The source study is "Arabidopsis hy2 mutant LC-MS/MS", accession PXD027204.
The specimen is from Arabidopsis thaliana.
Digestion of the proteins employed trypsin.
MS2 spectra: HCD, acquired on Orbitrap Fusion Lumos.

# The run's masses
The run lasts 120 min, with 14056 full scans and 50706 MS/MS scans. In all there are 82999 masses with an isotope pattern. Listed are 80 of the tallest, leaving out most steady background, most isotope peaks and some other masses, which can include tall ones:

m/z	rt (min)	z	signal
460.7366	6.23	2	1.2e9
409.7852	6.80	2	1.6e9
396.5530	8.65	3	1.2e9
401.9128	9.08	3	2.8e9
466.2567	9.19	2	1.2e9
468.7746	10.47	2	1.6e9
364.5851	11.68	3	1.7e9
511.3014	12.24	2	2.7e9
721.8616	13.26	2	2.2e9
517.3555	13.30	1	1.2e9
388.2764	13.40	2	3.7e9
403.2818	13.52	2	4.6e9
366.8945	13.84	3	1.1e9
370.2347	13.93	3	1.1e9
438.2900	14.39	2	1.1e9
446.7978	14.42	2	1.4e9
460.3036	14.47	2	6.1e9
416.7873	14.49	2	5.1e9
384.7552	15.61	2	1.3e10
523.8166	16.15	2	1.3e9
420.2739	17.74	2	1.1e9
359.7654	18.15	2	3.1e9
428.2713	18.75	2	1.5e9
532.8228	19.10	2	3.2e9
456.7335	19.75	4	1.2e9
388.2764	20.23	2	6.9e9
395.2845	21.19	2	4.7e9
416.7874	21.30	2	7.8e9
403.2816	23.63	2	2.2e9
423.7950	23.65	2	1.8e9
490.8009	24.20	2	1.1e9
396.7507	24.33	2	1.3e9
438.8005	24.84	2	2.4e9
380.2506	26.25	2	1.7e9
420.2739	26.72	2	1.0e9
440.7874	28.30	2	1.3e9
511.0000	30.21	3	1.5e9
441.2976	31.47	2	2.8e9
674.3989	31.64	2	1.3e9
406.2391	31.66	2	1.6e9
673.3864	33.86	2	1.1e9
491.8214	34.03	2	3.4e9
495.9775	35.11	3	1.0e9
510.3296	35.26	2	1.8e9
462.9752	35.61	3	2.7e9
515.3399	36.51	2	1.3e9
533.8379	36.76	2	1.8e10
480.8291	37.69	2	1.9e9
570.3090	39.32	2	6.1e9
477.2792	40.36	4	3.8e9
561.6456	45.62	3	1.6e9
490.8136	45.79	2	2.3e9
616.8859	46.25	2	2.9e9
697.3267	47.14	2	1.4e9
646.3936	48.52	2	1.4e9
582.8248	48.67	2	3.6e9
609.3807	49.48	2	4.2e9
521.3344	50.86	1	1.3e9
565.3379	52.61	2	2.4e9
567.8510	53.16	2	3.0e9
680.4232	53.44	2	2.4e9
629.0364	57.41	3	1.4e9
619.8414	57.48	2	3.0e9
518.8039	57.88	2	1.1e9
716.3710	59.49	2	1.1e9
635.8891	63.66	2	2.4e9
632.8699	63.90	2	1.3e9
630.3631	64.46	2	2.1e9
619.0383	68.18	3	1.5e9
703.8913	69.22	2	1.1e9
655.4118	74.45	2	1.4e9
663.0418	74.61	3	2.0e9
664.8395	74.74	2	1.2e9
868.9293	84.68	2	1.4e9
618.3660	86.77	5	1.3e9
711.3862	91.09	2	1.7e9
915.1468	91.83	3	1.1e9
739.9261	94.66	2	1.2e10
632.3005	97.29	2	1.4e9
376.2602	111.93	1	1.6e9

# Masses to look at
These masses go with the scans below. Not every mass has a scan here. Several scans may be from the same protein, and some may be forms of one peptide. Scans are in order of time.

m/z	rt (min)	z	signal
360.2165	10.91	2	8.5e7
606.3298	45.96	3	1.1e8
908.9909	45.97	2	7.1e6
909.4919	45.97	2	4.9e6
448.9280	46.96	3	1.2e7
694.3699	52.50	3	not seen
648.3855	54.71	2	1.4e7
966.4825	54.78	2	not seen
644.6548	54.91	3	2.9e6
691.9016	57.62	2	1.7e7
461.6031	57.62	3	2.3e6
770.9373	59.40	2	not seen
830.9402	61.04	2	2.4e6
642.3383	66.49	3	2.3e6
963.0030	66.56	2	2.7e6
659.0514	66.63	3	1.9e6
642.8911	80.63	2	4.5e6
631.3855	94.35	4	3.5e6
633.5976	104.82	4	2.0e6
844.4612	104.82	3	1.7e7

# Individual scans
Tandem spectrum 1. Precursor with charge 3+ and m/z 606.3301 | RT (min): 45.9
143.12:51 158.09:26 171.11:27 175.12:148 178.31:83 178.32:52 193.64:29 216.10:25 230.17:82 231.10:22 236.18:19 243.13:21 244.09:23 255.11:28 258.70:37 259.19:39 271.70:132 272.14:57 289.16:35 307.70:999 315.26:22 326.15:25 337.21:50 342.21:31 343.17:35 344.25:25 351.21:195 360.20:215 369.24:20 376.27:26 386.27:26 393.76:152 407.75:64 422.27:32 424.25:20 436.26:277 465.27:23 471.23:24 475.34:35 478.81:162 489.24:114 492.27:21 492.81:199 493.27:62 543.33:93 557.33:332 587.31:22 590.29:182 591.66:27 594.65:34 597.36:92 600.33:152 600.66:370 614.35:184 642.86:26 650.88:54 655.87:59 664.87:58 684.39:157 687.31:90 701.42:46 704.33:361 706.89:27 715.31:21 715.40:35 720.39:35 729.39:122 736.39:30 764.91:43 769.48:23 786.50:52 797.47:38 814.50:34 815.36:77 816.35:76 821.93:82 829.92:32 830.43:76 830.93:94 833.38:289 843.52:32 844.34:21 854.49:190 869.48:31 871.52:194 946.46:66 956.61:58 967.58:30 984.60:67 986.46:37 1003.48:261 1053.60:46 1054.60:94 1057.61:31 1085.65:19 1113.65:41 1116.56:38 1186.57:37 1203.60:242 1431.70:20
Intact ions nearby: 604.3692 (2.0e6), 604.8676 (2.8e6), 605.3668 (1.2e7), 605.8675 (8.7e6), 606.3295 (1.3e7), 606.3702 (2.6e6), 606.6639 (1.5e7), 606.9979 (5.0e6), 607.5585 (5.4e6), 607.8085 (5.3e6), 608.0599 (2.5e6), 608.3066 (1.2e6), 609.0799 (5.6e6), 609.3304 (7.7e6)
Ions assigned: 175.12 y1 +R | 289.16 y2 +N | 360.20 y3 +A | 489.24 y4 +E | 590.29 y5 +T | 704.33 y6 +N | 833.38 y7 +E | 946.46 y8 +L | 1003.48 y9 +G | 1116.56 y10 +I | 1203.60 y11 +S | 1431.70 y13 +LD | 386.27 b1 +[+229.1629]-R | 193.64 b1(2+) | 307.70 b3(2+) +LD | 701.42 b4 +S | 351.21 b4(2+) | 814.50 b5 +I | 407.75 b5(2+) | 871.52 b6 +G | 436.26 b6(2+) | 984.60 b7 +L | 492.81 b7(2+) | 1113.65 b8 +E | 557.33 b8(2+) | 614.35 b9(2+) +N | 664.87 b10(2+) +T | 729.39 b11(2+) +E | 764.91 b12(2+) +A | 821.93 b13(2+) +N | 158.09 y1-NH3 | 272.14 y2-NH3 | 343.17 y3-NH3 | 471.23 y4-H2O | 687.31 y6-NH3 | 815.36 y7-H2O | 816.35 y7-NH3 | 986.46 y9-NH3 | 1186.57 y11-NH3 | 597.36 b3-NH3 | 684.39 b4-NH3 | 342.21 b4-H2O(2+) | 797.47 b5-NH3 | 854.49 b6-NH3 | 967.58 b7-NH3 | 655.87 b10-H2O(2+) | 720.39 b11-H2O(2+) | 786.50 a5 | 843.52 a6 | 956.61 a7 | 1085.65 a8 | 600.33 parent-H2O(3+) | 600.66 parent-NH3(3+) | 143.12 internal IG-CO | 171.11 internal IG | 216.10 internal NT | 231.10 internal TE | 243.13 internal LE | 244.09 internal EN | 230.17 cleaved tag
Top candidate: [+229.1629]-RLDSIGLENTEANR (prob. 0.99)

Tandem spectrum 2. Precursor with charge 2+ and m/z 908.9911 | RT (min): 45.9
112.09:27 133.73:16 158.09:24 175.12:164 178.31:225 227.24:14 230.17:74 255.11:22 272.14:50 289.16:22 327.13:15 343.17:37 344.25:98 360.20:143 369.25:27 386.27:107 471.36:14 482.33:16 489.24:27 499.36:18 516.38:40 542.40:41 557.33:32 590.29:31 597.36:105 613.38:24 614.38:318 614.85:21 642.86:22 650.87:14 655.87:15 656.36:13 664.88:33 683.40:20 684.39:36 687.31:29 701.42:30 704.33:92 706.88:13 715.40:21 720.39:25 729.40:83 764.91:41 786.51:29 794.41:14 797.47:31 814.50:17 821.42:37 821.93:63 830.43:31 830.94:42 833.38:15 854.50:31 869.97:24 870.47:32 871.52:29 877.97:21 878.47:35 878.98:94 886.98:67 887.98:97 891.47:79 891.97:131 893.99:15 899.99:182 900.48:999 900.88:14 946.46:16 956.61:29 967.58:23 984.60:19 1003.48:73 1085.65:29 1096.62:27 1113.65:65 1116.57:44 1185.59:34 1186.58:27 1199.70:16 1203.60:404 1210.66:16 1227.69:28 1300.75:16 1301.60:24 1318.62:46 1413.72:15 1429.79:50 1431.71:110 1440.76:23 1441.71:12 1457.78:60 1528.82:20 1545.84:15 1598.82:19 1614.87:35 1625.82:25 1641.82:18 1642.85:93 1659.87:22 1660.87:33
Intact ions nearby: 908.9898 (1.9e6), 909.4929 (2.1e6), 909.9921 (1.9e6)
The same neutral mass as scan 1, in a different charge state and at about the same time. The peaks in common include that scan's y5, y6, y7, y8, y9, y10, y11 and y13.
Ions assigned: 175.12 y1 +R | 289.16 y2 +N | 360.20 y3 +A | 489.24 y4 +E | 590.29 y5 +T | 704.33 y6 +N | 833.38 y7 +E | 946.46 y8 +L | 1003.48 y9 +G | 1116.57 y10 +I | 1203.60 y11 +S | 1318.62 y12 +D | 1431.71 y13 +L | 386.27 b1 +[+229.1629]-R | 499.36 b2 +L | 614.38 b3 +D | 701.42 b4 +S | 814.50 b5 +I | 871.52 b6 +G | 984.60 b7 +L | 1113.65 b8 +E | 557.33 b8(2+) | 1227.69 b9 +N | 664.88 b10(2+) +T | 1457.78 b11 +E | 729.40 b11(2+) | 1528.82 b12 +A | 764.91 b12(2+) | 158.09 y1-NH3 | 272.14 y2-NH3 | 343.17 y3-NH3 | 687.31 y6-NH3 | 1185.59 y11-H2O | 1186.58 y11-NH3 | 1301.60 y12-NH3 | 482.33 b2-NH3 | 597.36 b3-NH3 | 683.40 b4-H2O | 684.39 b4-NH3 | 797.47 b5-NH3 | 854.50 b6-NH3 | 967.58 b7-NH3 | 1096.62 b8-NH3 | 1210.66 b9-NH3 | 655.87 b10-H2O(2+) | 656.36 b10-NH3(2+) | 1440.76 b11-NH3 | 720.39 b11-H2O(2+) | 471.36 a2 | 786.51 a5 | 956.61 a7 | 1085.65 a8 | 1199.70 a9 | 1429.79 a11 | 899.99 parent-H2O(2+) | 900.48 parent-NH3(2+) | 112.09 immonium R-NH3 | 230.17 cleaved tag
Top candidate: [+229.1629]-RLDSIGLENTEANR (prob. 0.99)

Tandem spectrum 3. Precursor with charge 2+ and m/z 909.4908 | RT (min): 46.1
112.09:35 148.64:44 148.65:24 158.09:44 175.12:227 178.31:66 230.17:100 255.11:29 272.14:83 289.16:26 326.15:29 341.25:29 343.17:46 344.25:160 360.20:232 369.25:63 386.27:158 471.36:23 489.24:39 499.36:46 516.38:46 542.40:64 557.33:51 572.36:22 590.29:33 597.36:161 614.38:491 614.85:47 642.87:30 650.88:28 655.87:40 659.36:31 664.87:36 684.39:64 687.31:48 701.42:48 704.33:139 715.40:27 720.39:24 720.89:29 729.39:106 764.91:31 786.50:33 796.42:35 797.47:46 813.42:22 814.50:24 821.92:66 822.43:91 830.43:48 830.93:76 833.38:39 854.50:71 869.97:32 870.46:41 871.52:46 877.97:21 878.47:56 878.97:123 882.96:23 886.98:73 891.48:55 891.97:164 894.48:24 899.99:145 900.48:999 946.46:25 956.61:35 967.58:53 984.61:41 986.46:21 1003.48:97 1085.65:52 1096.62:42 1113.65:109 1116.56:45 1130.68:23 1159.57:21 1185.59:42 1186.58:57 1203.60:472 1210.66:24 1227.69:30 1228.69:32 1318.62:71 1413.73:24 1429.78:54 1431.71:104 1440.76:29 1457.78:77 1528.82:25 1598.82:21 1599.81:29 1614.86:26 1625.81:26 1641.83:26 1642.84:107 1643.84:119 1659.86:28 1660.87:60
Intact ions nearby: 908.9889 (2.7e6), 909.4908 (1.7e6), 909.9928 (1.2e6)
Ions assigned: 175.12 y1 +R | 289.16 y2 +N | 360.20 y3 +A | 489.24 y4 +E | 590.29 y5 +T | 704.33 y6 +N | 833.38 y7 +E | 946.46 y8 +L | 1003.48 y9 +G | 1116.56 y10 +I | 1203.60 y11 +S | 1318.62 y12 +D | 1431.71 y13 +L | 386.27 b1 +[+229.1629]-R | 499.36 b2 +L | 614.38 b3 +D | 701.42 b4 +S | 814.50 b5 +I | 871.52 b6 +G | 984.61 b7 +L | 1113.65 b8 +E | 557.33 b8(2+) | 1227.69 b9 +N | 664.87 b10(2+) +T | 1457.78 b11 +E | 729.39 b11(2+) | 1528.82 b12 +A | 764.91 b12(2+) | 158.09 y1-NH3 | 272.14 y2-NH3 | 343.17 y3-NH3 | 687.31 y6-NH3 | 986.46 y9-NH3 | 1185.59 y11-H2O | 1186.58 y11-NH3 | 597.36 b3-NH3 | 684.39 b4-NH3 | 797.47 b5-NH3 | 854.50 b6-NH3 | 967.58 b7-NH3 | 1096.62 b8-NH3 | 1210.66 b9-NH3 | 655.87 b10-H2O(2+) | 1440.76 b11-NH3 | 720.39 b11-H2O(2+) | 813.42 b13-NH3(2+) | 471.36 a2 | 786.50 a5 | 956.61 a7 | 1085.65 a8 | 1429.78 a11 | 899.99 parent-H2O(2+) | 900.48 parent-NH3(2+) | 112.09 immonium R-NH3 | 230.17 cleaved tag | 720.89 b11-H2O(2+) M+1 | 1228.69 b9 M+1
Top candidate: [+229.1629]-RLDSIGLENTEANR with an M+1 precursor (prob. 0.99)

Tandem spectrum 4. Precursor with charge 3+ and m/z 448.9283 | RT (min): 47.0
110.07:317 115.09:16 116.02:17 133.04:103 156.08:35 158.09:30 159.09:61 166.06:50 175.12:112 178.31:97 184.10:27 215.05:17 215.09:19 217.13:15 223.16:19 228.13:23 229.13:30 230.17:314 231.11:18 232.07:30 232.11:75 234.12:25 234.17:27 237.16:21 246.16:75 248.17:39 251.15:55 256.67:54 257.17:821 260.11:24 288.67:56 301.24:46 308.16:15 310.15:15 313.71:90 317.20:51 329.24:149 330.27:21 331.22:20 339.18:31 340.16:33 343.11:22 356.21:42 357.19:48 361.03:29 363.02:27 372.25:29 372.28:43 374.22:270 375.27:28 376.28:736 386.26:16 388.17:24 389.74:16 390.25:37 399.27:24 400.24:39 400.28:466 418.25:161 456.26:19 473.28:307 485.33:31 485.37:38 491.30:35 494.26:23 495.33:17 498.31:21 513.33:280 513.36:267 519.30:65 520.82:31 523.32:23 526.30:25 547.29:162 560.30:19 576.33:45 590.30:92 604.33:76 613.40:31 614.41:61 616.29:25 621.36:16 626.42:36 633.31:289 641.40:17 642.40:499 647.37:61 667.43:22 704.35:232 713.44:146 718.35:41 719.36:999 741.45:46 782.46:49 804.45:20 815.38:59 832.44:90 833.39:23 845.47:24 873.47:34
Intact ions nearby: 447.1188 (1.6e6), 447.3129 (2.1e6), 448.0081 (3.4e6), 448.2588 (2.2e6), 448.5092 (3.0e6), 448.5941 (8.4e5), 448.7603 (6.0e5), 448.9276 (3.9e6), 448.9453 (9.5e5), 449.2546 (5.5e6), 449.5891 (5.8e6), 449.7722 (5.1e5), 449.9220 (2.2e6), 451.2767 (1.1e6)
Ions assigned: 376.28 y1 +K[+229.1629] | 513.33 y2 +H | 257.17 y2(2+) | 626.42 y3 +I | 313.71 y3(2+) | 741.45 y4 +D | 317.20 b1 +[+229.1629]-S | 418.25 b2 +T | 604.33 b3 +W | 719.36 b4 +D | 832.44 b5 +I | 495.33 y2-H2O | 400.24 b2-H2O | 390.25 a2 | 576.33 a3 | 804.45 a5 | 223.16 internal IH-CO | 251.15 internal IH | 110.07 immonium H | 159.09 immonium W | 230.17 cleaved tag
Top candidate: [+229.1629]-STWDIHK[+229.1629] (prob. 0.99)
Probably co-isolated: [+229.1629]-VALEAC[+57.0215]VQAR (3+), giving 175.12 y1 | 246.16 y2 | 374.22 y3 | 400.28 b2 | 473.28 y4 | 513.36 b3 | 633.31 y5 | 642.40 b4 | 704.35 y6 | 713.44 b5 | 873.47 b6

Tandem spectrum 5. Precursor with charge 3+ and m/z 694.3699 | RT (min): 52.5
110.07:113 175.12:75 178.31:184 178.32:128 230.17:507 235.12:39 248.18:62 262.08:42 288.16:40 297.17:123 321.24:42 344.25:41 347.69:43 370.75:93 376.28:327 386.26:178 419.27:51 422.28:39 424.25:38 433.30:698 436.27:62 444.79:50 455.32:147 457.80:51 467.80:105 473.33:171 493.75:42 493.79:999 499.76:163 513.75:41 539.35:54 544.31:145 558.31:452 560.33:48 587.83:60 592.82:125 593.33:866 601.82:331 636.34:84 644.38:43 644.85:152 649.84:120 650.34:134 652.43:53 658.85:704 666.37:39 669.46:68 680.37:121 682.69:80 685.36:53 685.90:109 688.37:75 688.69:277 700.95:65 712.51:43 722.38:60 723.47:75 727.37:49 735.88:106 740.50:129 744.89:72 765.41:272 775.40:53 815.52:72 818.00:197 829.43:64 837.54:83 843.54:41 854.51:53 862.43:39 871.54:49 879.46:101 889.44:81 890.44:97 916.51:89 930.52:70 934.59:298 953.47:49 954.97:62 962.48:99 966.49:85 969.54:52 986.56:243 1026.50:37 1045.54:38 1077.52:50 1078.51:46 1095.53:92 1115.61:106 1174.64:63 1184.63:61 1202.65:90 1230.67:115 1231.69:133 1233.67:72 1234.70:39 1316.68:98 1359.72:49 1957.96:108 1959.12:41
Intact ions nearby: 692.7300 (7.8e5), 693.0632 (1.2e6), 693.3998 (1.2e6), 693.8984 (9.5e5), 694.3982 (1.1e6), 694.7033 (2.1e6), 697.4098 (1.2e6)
Ions assigned: 376.28 y1 +K[+229.1629] | 433.30 y2 +G | 593.33 y3 +C[+57.0215] | 297.17 y3(2+) | 347.69 y4(2+) +T | 765.41 y5 +A | 879.46 y6 +N | 966.49 y7 +S | 1095.53 y8 +E | 669.46 b4 | 740.50 b5 +A | 370.75 b5(2+) | 871.54 b6 +M | 436.27 b6(2+) | 986.56 b7 +D | 493.79 b7(2+) | 1115.61 b8 +E | 558.31 b8(2+) | 1202.65 b9 +S | 601.82 b9(2+) | 1316.68 b10 +N | 658.85 b10(2+) | 744.89 b12(2+) +AT | 862.43 y6-NH3 | 1077.52 y8-H2O | 1078.51 y8-NH3 | 539.35 b3-NH3 | 652.43 b4-NH3 | 723.47 b5-NH3 | 854.51 b6-NH3 | 969.54 b7-NH3 | 1184.63 b9-H2O | 592.82 b9-H2O(2+) | 649.84 b10-H2O(2+) | 685.36 b11-H2O(2+) | 735.88 b12-H2O(2+) | 712.51 a5 | 843.54 a6 | 1174.64 a9 | 688.37 parent-H2O(3+) | 688.69 parent-NH3(3+) | 262.08 internal TC[+57.0215] | 230.17 cleaved tag | 650.34 b10-H2O(2+) M+1
Top candidate: [+229.1629]-RGILAMDESNATC[+57.0215]GK[+229.1629] (prob. 0.99)

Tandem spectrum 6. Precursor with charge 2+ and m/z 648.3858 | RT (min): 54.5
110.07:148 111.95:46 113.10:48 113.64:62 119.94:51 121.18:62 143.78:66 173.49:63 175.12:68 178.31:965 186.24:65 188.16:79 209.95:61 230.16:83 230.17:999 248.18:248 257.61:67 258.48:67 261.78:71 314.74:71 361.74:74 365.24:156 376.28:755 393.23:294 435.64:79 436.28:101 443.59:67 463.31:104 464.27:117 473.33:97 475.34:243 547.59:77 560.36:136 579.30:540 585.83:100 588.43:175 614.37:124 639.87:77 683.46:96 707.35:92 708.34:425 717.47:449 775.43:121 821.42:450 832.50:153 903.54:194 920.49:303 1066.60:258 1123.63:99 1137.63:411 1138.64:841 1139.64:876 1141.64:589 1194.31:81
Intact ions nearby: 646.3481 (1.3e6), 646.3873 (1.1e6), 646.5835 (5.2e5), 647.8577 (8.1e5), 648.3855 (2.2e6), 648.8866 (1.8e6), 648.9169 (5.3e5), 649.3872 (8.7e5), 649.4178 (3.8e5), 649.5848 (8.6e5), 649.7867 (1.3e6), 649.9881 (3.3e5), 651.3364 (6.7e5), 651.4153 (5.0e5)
Ions assigned: 376.28 y1 +K[+229.1629] | 475.34 y2 +V | 588.43 y3 +L | 717.47 y4 +E | 832.50 y5 +D | 903.54 y6 +A | 393.23 b1 +[+229.1629]-Y | 464.27 b2 +A | 579.30 b3 +D | 708.34 b4 +E | 821.42 b5 +L | 920.49 b6 +V | 365.24 a1 | 436.28 a2 | 639.87 parent-NH3(2+) | 230.17 cleaved tag
Top candidate: [+229.1629]-YADELVK[+229.1629] (prob. 0.99)

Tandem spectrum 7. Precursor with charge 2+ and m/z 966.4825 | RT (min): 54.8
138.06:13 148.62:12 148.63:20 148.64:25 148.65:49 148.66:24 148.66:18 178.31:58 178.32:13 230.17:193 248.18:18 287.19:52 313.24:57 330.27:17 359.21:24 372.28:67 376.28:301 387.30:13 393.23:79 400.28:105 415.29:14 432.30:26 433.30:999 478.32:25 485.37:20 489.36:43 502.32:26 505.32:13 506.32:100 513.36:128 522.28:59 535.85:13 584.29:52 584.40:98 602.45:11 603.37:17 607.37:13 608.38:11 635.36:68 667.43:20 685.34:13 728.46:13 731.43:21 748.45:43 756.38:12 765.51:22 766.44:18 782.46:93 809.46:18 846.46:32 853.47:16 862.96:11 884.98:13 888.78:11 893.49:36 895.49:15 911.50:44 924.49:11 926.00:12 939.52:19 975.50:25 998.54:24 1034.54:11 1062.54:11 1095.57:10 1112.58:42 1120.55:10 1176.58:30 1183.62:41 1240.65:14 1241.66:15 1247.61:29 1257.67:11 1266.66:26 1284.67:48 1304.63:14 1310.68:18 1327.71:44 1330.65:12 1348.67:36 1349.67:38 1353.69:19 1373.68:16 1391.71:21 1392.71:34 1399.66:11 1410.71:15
Ions assigned: 376.28 y1 +K[+229.1629] | 433.30 y2 +G | 584.29 y3 +C[+47.9847] | 685.34 y4 +T | 756.38 y5 +A | 287.19 b1 +[+229.1629]-G | 400.28 b2 +I | 513.36 b3 +L | 584.40 b4 +A | 731.43 b5 +M[+15.9949] | 846.46 b6 +D | 975.50 b7 +E | 1062.54 b8 +S | 1176.58 b9 +N | 1247.61 b10 +A | 1348.67 b11 +T | 415.29 y2-H2O | 667.43 b5-CH4SO | 782.46 b6-CH4SO | 911.50 b7-CH4SO | 998.54 b8-CH4SO | 1112.58 b9-CH4SO | 1183.62 b10-CH4SO | 1284.67 b11-CH4SO | 1330.65 b11-H2O | 372.28 a2 | 485.37 a3 | 1034.54 a8 | 230.17 cleaved tag | 1349.67 b11 M+1
Top candidate: [+229.1629]-GILAM[+15.9949]DESNATC[+47.9847]GK[+229.1629] (prob. 0.90)

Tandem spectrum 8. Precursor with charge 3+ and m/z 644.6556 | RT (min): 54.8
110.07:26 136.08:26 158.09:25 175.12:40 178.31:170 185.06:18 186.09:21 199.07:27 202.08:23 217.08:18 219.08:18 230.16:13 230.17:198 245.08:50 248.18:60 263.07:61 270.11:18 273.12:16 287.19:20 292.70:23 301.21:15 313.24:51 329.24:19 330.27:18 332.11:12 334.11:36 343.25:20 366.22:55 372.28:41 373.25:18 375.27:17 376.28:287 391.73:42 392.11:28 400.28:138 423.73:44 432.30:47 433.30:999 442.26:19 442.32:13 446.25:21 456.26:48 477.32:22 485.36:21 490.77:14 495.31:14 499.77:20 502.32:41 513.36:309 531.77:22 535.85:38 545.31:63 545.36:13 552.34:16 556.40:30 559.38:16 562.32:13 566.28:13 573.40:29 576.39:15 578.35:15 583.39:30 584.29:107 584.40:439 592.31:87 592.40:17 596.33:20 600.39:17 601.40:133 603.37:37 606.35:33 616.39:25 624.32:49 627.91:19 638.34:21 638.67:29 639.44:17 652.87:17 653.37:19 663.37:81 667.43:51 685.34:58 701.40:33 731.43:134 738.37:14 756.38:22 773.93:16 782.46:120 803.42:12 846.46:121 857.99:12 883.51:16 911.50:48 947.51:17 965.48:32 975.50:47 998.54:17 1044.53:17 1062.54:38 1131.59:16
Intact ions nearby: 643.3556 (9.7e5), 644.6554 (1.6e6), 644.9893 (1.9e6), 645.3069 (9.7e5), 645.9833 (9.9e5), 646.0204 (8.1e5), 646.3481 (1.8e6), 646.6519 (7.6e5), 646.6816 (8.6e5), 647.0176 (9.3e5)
Same neutral mass as scan 7, at another charge and at about the same time. Recurring here: that scan's b6, b7, b8, y1, y2, y3, y4 and y5.
Ions assigned: 376.28 y1 +K[+229.1629] | 433.30 y2 +G | 584.29 y3 +C[+47.9847] | 685.34 y4 +T | 756.38 y5 +A | 287.19 b1 +[+229.1629]-G | 400.28 b2 +I | 513.36 b3 +L | 584.40 b4 +A | 731.43 b5 +M[+15.9949] | 846.46 b6 +D | 975.50 b7 +E | 1062.54 b8 +S | 566.28 y3-H2O | 738.37 y5-H2O | 667.43 b5-CH4SO | 782.46 b6-CH4SO | 911.50 b7-CH4SO | 998.54 b8-CH4SO | 1044.53 b8-H2O | 372.28 a2 | 485.36 a3 | 556.40 a4 | 947.51 a7 | 158.09 internal NA-CO | 186.09 internal NA | 199.07 internal ES-H2O | 202.08 internal SN | 217.08 internal ES | 219.08 internal AM[+15.9949] | 245.08 internal DE | 263.07 internal M[+15.9949]D | 273.12 internal SNA | 332.11 internal DES | 334.11 internal AM[+15.9949]D | 392.11 internal M[+15.9949]DE | 230.17 cleaved tag
Top candidate: [+229.1629]-GILAM[+15.9949]DESNATC[+47.9847]GK[+229.1629] (prob. 0.90)

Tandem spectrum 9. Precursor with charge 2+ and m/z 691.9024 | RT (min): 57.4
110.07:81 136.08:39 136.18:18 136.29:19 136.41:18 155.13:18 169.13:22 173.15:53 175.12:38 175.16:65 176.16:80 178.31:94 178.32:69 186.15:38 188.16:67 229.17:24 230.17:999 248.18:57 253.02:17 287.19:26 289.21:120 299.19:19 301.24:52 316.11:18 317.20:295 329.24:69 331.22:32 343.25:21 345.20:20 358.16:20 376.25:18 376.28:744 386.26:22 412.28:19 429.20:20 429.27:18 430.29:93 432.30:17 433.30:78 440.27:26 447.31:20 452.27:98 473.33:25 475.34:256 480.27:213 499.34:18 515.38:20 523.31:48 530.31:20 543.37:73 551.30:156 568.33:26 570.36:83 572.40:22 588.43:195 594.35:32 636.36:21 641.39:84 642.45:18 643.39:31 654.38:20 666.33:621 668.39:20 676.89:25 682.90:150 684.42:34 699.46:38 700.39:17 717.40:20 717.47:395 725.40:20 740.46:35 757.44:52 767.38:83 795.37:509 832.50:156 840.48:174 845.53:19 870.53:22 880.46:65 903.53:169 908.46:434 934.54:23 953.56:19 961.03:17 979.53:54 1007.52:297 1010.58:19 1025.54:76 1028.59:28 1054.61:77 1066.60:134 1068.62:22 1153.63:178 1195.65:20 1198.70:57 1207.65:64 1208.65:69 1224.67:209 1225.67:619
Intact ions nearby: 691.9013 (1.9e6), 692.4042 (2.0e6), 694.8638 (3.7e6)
Relative to scan 6, this peptide measures about 87.03 Da heavier. Shared peaks include scan 6's y1, y2, y3, y4, y5 and y6. Shifted by that mass: that scan's b1 to 480.27 (b2 here), b2 to 551.30 (b3 here), b3 to 666.33 (b4 here), b4 to 795.37 (b5 here), b5 to 908.46 (b6 here).
Ions assigned: 376.28 y1 +K[+229.1629] | 475.34 y2 +V | 588.43 y3 +L | 717.47 y4 +E | 832.50 y5 +D | 903.53 y6 +A | 452.27 y6(2+) | 1066.60 y7 +Y | 317.20 b1 +[+229.1629]-S | 480.27 b2 +Y | 551.30 b3 +A | 666.33 b4 +D | 795.37 b5 +E | 908.46 b6 +L | 1007.52 b7 +V | 699.46 y4-H2O | 289.21 a1 | 523.31 a3 | 767.38 a5 | 880.46 a6 | 979.53 a7 | 682.90 parent-H2O(2+) | 316.11 internal ADE | 358.16 internal DEL | 429.20 internal ADEL | 136.08 immonium Y | 230.17 cleaved tag
Top candidate: [+229.1629]-SYADELVK[+229.1629] (prob. 0.99)

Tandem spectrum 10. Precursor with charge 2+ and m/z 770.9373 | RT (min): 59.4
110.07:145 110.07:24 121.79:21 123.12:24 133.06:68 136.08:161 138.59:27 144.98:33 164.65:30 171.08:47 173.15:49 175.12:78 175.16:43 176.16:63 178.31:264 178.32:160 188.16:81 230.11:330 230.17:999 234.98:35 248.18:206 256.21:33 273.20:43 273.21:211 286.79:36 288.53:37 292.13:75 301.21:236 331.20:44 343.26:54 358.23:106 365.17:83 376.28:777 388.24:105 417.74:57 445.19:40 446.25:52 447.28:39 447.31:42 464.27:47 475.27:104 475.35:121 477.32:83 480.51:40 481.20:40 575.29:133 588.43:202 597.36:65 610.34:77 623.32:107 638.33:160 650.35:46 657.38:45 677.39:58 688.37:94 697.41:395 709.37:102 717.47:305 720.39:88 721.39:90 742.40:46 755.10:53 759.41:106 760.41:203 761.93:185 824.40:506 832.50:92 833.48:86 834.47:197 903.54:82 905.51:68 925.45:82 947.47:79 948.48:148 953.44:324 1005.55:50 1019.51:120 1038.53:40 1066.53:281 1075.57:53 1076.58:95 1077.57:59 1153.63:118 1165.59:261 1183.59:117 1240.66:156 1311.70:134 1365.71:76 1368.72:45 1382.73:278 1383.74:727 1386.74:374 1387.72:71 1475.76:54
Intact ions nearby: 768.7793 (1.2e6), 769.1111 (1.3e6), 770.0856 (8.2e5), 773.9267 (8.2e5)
Relative to scan 9, the neutral mass is about 158.07 Da heavier. Shared peaks include that scan's y1, y2, y3, y4, y5 and y6. Shifted by that mass: scan 9's b1 to 475.27 (b3 here), b2 to 638.33 (b4 here), b3 to 709.37 (b5 here), b4 to 824.40 (b6 here), b5 to 953.44 (b7 here).
Ions assigned: 376.28 y1 +K[+229.1629] | 475.35 y2 +V | 588.43 y3 +L | 717.47 y4 +E | 832.50 y5 +D | 903.54 y6 +A | 1153.63 y8 +SY | 1240.66 y9 +S | 301.21 b1 +[+229.1629]-A | 388.24 b2 +S | 475.27 b3 +S | 638.33 b4 +Y | 709.37 b5 +A | 824.40 b6 +D | 953.44 b7 +E | 1066.53 b8 +L | 1165.59 b9 +V | 273.21 a1 | 447.28 a3 | 610.34 a4 | 925.45 a7 | 1038.53 a8 | 761.93 parent-H2O(2+) | 136.08 immonium Y | 230.17 cleaved tag
Top candidate: [+229.1629]-ASSYADELVK[+229.1629] (prob. 0.99)

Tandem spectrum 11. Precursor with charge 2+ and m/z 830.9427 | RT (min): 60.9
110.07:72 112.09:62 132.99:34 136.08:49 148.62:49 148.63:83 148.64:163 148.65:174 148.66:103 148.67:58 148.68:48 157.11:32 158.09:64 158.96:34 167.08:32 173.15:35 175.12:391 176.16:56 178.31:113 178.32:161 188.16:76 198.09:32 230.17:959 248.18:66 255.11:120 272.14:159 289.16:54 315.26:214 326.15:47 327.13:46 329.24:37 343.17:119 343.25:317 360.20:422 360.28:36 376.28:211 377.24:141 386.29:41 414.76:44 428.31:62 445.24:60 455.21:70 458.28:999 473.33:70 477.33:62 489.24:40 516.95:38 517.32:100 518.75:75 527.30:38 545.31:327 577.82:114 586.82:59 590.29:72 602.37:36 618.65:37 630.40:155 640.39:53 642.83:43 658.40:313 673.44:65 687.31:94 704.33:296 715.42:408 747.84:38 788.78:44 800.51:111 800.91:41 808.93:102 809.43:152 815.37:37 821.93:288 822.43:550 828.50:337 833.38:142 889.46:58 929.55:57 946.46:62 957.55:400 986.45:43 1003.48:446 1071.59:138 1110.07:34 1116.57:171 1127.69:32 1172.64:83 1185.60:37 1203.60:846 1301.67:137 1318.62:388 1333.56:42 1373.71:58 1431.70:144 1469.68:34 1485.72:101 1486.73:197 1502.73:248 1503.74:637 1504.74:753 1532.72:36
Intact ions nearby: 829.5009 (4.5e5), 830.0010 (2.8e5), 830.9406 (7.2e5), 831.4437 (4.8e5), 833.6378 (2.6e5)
Against scan 2, the neutral mass is about 156.10 Da lighter. The peaks in common include that scan's y5, y6, y7, y8, y9, y10, y11 and y12. Moved by the same mass: that scan's b2 to 343.25 (b1 here), b3 to 458.28 (b2 here), b4 to 545.31 (b3 here), b5 to 658.40 (b4 here), b6 to 715.42 (b5 here).
Ions assigned: 175.12 y1 +R | 289.16 y2 +N | 360.20 y3 +A | 489.24 y4 +E | 590.29 y5 +T | 704.33 y6 +N | 833.38 y7 +E | 946.46 y8 +L | 1003.48 y9 +G | 1116.57 y10 +I | 1203.60 y11 +S | 1318.62 y12 +D | 343.25 b1 +[+229.1629]-L | 458.28 b2 +D | 545.31 b3 +S | 658.40 b4 +I | 715.42 b5 +G | 828.50 b6 +L | 957.55 b7 +E | 1071.59 b8 +N | 1172.64 b9 +T | 1301.67 b10 +E | 157.11 y1-H2O | 158.09 y1-NH3 | 272.14 y2-NH3 | 343.17 y3-NH3 | 687.31 y6-NH3 | 815.37 y7-H2O | 986.45 y9-NH3 | 527.30 b3-H2O | 640.39 b4-H2O | 315.26 a1 | 517.32 a3 | 630.40 a4 | 800.51 a6 | 929.55 a7 | 821.93 parent-H2O(2+) | 822.43 parent-NH3(2+) | 112.09 immonium R-NH3 | 230.17 cleaved tag
Top candidate: [+229.1629]-LDSIGLENTEANR (prob. 0.99)

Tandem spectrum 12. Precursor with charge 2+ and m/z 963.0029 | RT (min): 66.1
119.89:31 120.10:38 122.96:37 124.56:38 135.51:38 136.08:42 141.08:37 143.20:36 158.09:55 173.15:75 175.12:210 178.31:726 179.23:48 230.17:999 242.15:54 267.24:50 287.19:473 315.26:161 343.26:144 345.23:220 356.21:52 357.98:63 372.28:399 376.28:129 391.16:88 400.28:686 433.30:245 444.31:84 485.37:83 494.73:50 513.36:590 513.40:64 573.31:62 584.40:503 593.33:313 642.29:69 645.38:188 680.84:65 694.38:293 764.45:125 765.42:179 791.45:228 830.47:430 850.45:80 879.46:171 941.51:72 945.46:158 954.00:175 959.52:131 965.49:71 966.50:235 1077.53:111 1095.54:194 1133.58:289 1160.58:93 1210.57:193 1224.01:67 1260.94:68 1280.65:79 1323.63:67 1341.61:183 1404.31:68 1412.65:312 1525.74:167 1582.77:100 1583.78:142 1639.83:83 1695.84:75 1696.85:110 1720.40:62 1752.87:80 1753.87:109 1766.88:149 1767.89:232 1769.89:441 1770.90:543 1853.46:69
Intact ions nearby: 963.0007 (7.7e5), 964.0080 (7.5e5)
Against scan 5, the neutral mass is about 156.10 Da lighter. The peaks in common include scan 5's y1, y2, y3, y5, y6, y7 and y8. Shifted by that mass: scan 5's b4 to 513.36 (b3 here), b5 to 584.40 (b4 here), b7 to 830.47 (b6 here), b8 to 959.52 (b7 here), b10 to 1160.58 (b9 here).
Ions assigned: 376.28 y1 +K[+229.1629] | 433.30 y2 +G | 593.33 y3 +C[+57.0215] | 694.38 y4 +T | 765.42 y5 +A | 879.46 y6 +N | 966.50 y7 +S | 1095.54 y8 +E | 1210.57 y9 +D | 1341.61 y10 +M | 1412.65 y11 +A | 1525.74 y12 +L | 287.19 b1 +[+229.1629]-G | 400.28 b2 +I | 513.36 b3 +L | 584.40 b4 +A | 830.47 b6 +MD | 959.52 b7 +E | 1160.58 b9 +SN | 1077.53 y8-H2O | 941.51 b7-H2O | 372.28 a2 | 485.37 a3 | 954.00 parent-H2O(2+) | 230.17 cleaved tag
Top candidate: [+229.1629]-GILAMDESNATC[+57.0215]GK[+229.1629] (prob. 0.99)
Probably co-isolated: [+229.1629]-ITSNFPANASYNIQR (2+), giving 175.12 y1 | 444.31 b2 | 645.38 b4 | 965.49 y8 | 1133.58 y10 | 1280.65 y11 | 1582.77 y14

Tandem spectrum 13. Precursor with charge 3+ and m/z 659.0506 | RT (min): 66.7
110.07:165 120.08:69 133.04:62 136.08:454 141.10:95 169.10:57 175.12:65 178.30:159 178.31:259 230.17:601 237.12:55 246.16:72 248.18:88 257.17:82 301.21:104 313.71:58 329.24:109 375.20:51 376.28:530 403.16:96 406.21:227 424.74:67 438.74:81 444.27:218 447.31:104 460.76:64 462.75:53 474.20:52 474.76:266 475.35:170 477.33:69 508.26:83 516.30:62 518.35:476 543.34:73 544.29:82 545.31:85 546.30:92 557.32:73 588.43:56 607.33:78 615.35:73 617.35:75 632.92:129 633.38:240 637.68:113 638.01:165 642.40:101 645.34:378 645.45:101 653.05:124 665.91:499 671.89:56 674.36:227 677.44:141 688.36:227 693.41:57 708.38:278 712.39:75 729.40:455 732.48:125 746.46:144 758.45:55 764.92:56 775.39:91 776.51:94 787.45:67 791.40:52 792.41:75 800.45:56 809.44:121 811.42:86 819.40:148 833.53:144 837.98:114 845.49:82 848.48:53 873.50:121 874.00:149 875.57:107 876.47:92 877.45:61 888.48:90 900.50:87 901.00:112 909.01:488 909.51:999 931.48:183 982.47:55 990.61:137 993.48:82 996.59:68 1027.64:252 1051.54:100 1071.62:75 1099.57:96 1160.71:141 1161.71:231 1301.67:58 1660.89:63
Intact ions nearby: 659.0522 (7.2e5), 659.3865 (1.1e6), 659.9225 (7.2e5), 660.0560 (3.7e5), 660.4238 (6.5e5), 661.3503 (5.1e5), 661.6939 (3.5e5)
Ions assigned: 376.28 y1 +K[+229.1629] | 447.31 y2 +A | 518.35 y3 +A | 633.38 y4 +D | 746.46 y5 +I | 1027.64 y8 +PAL | 665.91 y10(2+) +FR | 787.45 y12(2+) +NE | 837.98 y13(2+) +T | 301.21 b1 +[+229.1629]-A | 516.30 b3 +TN | 645.34 b4 +E | 792.41 b5 +F | 474.76 b6(2+) +R | 615.35 b9(2+) +PAL | 671.89 b10(2+) +I | 729.40 b11(2+) +D | 764.92 b12(2+) +A | 800.45 b13(2+) +A | 775.39 b5-NH3 | 931.48 b6-NH3 | 1099.57 b8-NH3 | 617.35 a4 | 653.05 parent-H2O(3+) | 120.08 immonium F | 230.17 cleaved tag
Top candidate: [+229.1629]-ATNEFRPALIDAAK[+229.1629] (prob. 0.99)
Probably co-isolated: [+229.1629]-VDVVSLTK[+229.1629] (2+), giving 444.27 b2 | 477.33 y2 | 543.34 b3 | 642.40 b4 | 677.44 y4 | 776.51 y5 | 875.57 y6 | 990.61 y7

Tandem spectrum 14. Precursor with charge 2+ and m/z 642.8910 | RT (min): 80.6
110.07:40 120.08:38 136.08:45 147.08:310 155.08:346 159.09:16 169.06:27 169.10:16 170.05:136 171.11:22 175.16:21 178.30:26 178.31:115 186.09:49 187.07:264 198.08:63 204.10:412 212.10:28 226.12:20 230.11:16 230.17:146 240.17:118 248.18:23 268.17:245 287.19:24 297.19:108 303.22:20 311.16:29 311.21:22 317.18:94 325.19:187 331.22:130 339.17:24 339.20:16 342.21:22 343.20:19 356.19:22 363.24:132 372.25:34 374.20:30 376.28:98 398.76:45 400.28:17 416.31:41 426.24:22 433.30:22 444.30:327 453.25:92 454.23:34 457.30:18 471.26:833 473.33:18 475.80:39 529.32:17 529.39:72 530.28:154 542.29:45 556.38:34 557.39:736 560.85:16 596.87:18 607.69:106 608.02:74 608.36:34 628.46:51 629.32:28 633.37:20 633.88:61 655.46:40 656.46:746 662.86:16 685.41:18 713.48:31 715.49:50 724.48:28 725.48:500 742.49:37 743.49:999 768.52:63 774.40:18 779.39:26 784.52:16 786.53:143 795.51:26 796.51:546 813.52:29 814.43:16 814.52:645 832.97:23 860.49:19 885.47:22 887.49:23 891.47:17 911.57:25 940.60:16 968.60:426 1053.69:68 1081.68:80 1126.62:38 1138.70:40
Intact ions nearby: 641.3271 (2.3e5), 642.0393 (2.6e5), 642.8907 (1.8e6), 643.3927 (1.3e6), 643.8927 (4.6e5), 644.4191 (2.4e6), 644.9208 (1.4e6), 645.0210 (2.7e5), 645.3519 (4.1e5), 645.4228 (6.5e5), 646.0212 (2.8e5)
Ions assigned: 147.08 y1 +Q | 204.10 y2 +G | 317.18 y3 +L | 374.20 y4 +G | 471.26 y5 +P | 542.29 y6 +A | 331.22 b1 +[+229.1629]-T | 444.30 b2 +L | 557.39 b3 +L | 656.46 b4 +V | 743.49 b5 +S | 814.52 b6 +A | 911.57 b7 +P | 968.60 b8 +G | 1081.68 b9 +L | 1138.70 b10 +G | 186.09 y2-H2O | 187.07 y2-NH3 | 356.19 y4-H2O | 454.23 y5-NH3 | 725.48 b5-H2O | 796.51 b6-H2O | 303.22 a1 | 416.31 a2 | 529.39 a3 | 628.46 a4 | 715.49 a5 | 786.53 a6 | 940.60 a8 | 1053.69 a9 | 633.88 parent-H2O(2+) | 155.08 internal PG | 169.10 internal AP | 171.11 internal GL | 226.12 internal APG | 268.17 internal PGL | 325.19 internal PGLG | 339.20 internal APGL | 230.17 cleaved tag
Top candidate: [+229.1629]-TLLVSAPGLGQ (prob. 0.99)

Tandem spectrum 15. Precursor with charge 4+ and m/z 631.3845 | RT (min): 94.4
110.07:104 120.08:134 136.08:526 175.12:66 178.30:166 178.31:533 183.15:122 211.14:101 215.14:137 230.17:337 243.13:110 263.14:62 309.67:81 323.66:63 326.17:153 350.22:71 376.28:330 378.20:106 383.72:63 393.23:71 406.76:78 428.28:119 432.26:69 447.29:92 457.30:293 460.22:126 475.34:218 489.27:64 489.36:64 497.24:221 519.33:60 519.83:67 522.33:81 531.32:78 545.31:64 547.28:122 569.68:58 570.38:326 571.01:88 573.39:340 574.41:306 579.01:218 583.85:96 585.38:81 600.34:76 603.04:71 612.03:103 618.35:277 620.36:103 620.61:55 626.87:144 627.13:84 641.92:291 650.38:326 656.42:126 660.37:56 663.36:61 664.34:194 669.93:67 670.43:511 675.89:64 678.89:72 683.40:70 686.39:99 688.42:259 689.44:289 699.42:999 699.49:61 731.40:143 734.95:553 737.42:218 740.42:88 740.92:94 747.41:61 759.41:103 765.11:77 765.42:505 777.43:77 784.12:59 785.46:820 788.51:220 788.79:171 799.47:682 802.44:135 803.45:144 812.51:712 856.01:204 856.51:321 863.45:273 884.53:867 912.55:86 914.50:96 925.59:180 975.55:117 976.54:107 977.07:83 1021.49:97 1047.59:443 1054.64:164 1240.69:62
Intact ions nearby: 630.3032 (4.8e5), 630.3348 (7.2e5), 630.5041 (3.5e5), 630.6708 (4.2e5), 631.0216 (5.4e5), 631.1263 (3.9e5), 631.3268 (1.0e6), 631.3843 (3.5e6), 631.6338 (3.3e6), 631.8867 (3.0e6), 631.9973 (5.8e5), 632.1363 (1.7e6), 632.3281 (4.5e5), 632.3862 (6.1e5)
Ions assigned: 376.28 y1 +K[+229.1629] | 475.34 y2 +V | 574.41 y3 +V | 689.44 y4 +D | 788.51 y5 +V | 573.39 y6(2+) +K[+229.1629] | 641.92 y7(2+) +H | 428.28 y7(3+) | 670.43 y8(2+) +G | 447.29 y8(3+) | 734.95 y9(2+) +E | 799.47 y10(2+) +E | 856.01 y11(2+) +L | 571.01 y11(3+) | 912.55 y12(2+) +I | 977.07 y13(2+) +E | 457.30 b2 +[+229.1629]-NL | 570.38 b3 +I | 699.42 b4 +E | 812.51 b5 +I | 925.59 b6 +L | 1054.64 b7 +E | 1240.69 b9 +EG | 579.01 b11(3+) +HK[+229.1629] | 612.03 b12(3+) +V | 650.38 b13(3+) +D | 683.40 b14(3+) +V | 627.13 parent-NH3(4+) | 215.14 internal IE-CO | 243.13 internal IE | 110.07 immonium H | 230.17 cleaved tag | 856.51 y11(2+) M+1
Top candidate: [+229.1629]-NLIEILEEGHK[+229.1629]VDVVK[+229.1629] (prob. 0.99)

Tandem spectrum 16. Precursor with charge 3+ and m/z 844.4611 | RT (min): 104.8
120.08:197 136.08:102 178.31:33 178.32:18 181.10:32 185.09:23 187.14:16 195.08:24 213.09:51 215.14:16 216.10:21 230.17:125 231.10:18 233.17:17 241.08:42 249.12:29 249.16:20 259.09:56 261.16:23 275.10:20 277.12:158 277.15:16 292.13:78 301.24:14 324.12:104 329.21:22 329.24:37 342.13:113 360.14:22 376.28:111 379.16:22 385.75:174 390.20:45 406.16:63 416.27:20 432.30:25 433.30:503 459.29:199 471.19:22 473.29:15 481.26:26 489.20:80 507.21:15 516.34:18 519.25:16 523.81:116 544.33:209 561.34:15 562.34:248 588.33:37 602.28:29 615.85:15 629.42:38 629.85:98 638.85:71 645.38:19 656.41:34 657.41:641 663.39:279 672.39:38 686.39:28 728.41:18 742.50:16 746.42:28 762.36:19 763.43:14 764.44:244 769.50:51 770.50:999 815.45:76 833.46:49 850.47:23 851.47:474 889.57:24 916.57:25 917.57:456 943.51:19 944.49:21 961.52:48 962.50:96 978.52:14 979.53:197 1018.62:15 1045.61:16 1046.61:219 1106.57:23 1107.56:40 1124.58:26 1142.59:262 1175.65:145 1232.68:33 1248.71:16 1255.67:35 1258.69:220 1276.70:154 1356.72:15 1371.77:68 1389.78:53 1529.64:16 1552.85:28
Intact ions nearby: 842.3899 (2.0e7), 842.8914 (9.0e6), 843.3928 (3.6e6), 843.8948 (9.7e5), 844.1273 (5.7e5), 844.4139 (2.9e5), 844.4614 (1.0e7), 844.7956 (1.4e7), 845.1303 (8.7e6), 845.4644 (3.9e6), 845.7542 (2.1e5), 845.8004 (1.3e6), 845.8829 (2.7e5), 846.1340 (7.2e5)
Ions assigned: 376.28 y1 +K[+229.1629] | 433.30 y2 +G | 562.34 y3 +E | 663.39 y4 +T | 764.44 y5 +T | 851.47 y6 +S | 979.53 y7 +Q | 1142.59 y8 +Y | 1255.67 y9 +L | 1356.72 y10 +T | 329.24 b1 +[+229.1629]-V | 416.27 b2 +S | 473.29 b3 +G | 544.33 b4 +A | 657.41 b5 +I | 770.50 b6 +L | 917.57 b7 +F | 1046.61 b8 +E | 1175.65 b9 +E | 1276.70 b10 +T | 1389.78 b11 +L | 1552.85 b12 +Y | 645.38 y4-H2O | 746.42 y5-H2O | 833.46 y6-H2O | 961.52 y7-H2O | 962.50 y7-NH3 | 481.26 y7-H2O(2+) | 1124.58 y8-H2O | 1258.69 b10-H2O | 1371.77 b11-H2O | 301.24 a1 | 516.34 a4 | 629.42 a5 | 742.50 a6 | 889.57 a7 | 1018.62 a8 | 1248.71 a10 | 187.14 internal TL-CO | 213.09 internal ET-H2O | 215.14 internal TL | 216.10 internal QS | 231.10 internal ET | 233.17 internal LF-CO | 241.08 internal EE-H2O | 249.12 internal FE-CO | 249.16 internal LY-CO | 259.09 internal EE | 261.16 internal LF | 277.12 internal FE | 277.15 internal LY | 292.13 internal YQ | 342.13 internal EET-H2O | 360.14 internal EET | 379.16 internal YQS | 390.20 internal LFE | 406.16 internal FEE | 507.21 internal FEET | 519.25 internal LFEE | 120.08 immonium F | 136.08 immonium Y | 230.17 cleaved tag
Top candidate: [+229.1629]-VSGAILFEETLYQSTTEGK[+229.1629] (prob. 0.99)

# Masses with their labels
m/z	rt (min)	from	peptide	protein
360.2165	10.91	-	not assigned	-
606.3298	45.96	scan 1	[+229.1629]-RLDSIGLENTEANR	FBA2
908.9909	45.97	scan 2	[+229.1629]-RLDSIGLENTEANR	FBA2
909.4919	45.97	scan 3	[+229.1629]-RLDSIGLENTEANR with an M+1 precursor	FBA2
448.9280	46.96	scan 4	[+229.1629]-STWDIHK[+229.1629]	MOCS2
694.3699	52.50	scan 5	[+229.1629]-RGILAMDESNATC[+57.0215]GK[+229.1629]	FBA2
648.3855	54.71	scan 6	[+229.1629]-YADELVK[+229.1629]	FBA2 (or a close relative)
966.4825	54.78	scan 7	[+229.1629]-GILAM[+15.9949]DESNATC[+47.9847]GK[+229.1629]	FBA2
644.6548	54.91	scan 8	[+229.1629]-GILAM[+15.9949]DESNATC[+47.9847]GK[+229.1629]	FBA2
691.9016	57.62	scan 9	[+229.1629]-SYADELVK[+229.1629]	FBA2
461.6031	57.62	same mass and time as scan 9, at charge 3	[+229.1629]-SYADELVK[+229.1629]	FBA2
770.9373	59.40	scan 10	[+229.1629]-ASSYADELVK[+229.1629]	FBA2
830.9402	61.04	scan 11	[+229.1629]-LDSIGLENTEANR	FBA2
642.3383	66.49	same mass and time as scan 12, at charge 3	[+229.1629]-GILAMDESNATC[+57.0215]GK[+229.1629]	FBA2
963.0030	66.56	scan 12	[+229.1629]-GILAMDESNATC[+57.0215]GK[+229.1629]	FBA2
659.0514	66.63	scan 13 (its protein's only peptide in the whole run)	[+229.1629]-ATNEFRPALIDAAK[+229.1629]	Putative ankyrin (Q9ZQ79) (rests on one peptide)
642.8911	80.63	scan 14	[+229.1629]-TLLVSAPGLGQ	FBA2 (or a close relative)
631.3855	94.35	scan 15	[+229.1629]-NLIEILEEGHK[+229.1629]VDVVK[+229.1629]	MOCS2
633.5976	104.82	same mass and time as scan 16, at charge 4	[+229.1629]-VSGAILFEETLYQSTTEGK[+229.1629]	FBA2
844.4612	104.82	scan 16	[+229.1629]-VSGAILFEETLYQSTTEGK[+229.1629]	FBA2

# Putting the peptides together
- Scans 1, 2, 3, 5, 6, 7, 8, 9, 10, 11, 12, 14 and 16: 9 peptides of Fructose-bisphosphate aldolase 2, chloroplastic (FBA2, Q944G9). These scans cover residues 48-57, 67-95, 100-110 and 112-130 of its 398 residues. 2 of the peptides could also come from a close relative.
- Scans 4 and 15: 2 peptides of Molybdopterin synthase catalytic subunit (MOCS2, O22827). These scans cover residues 7-22 and 76-82 of its 198 residues.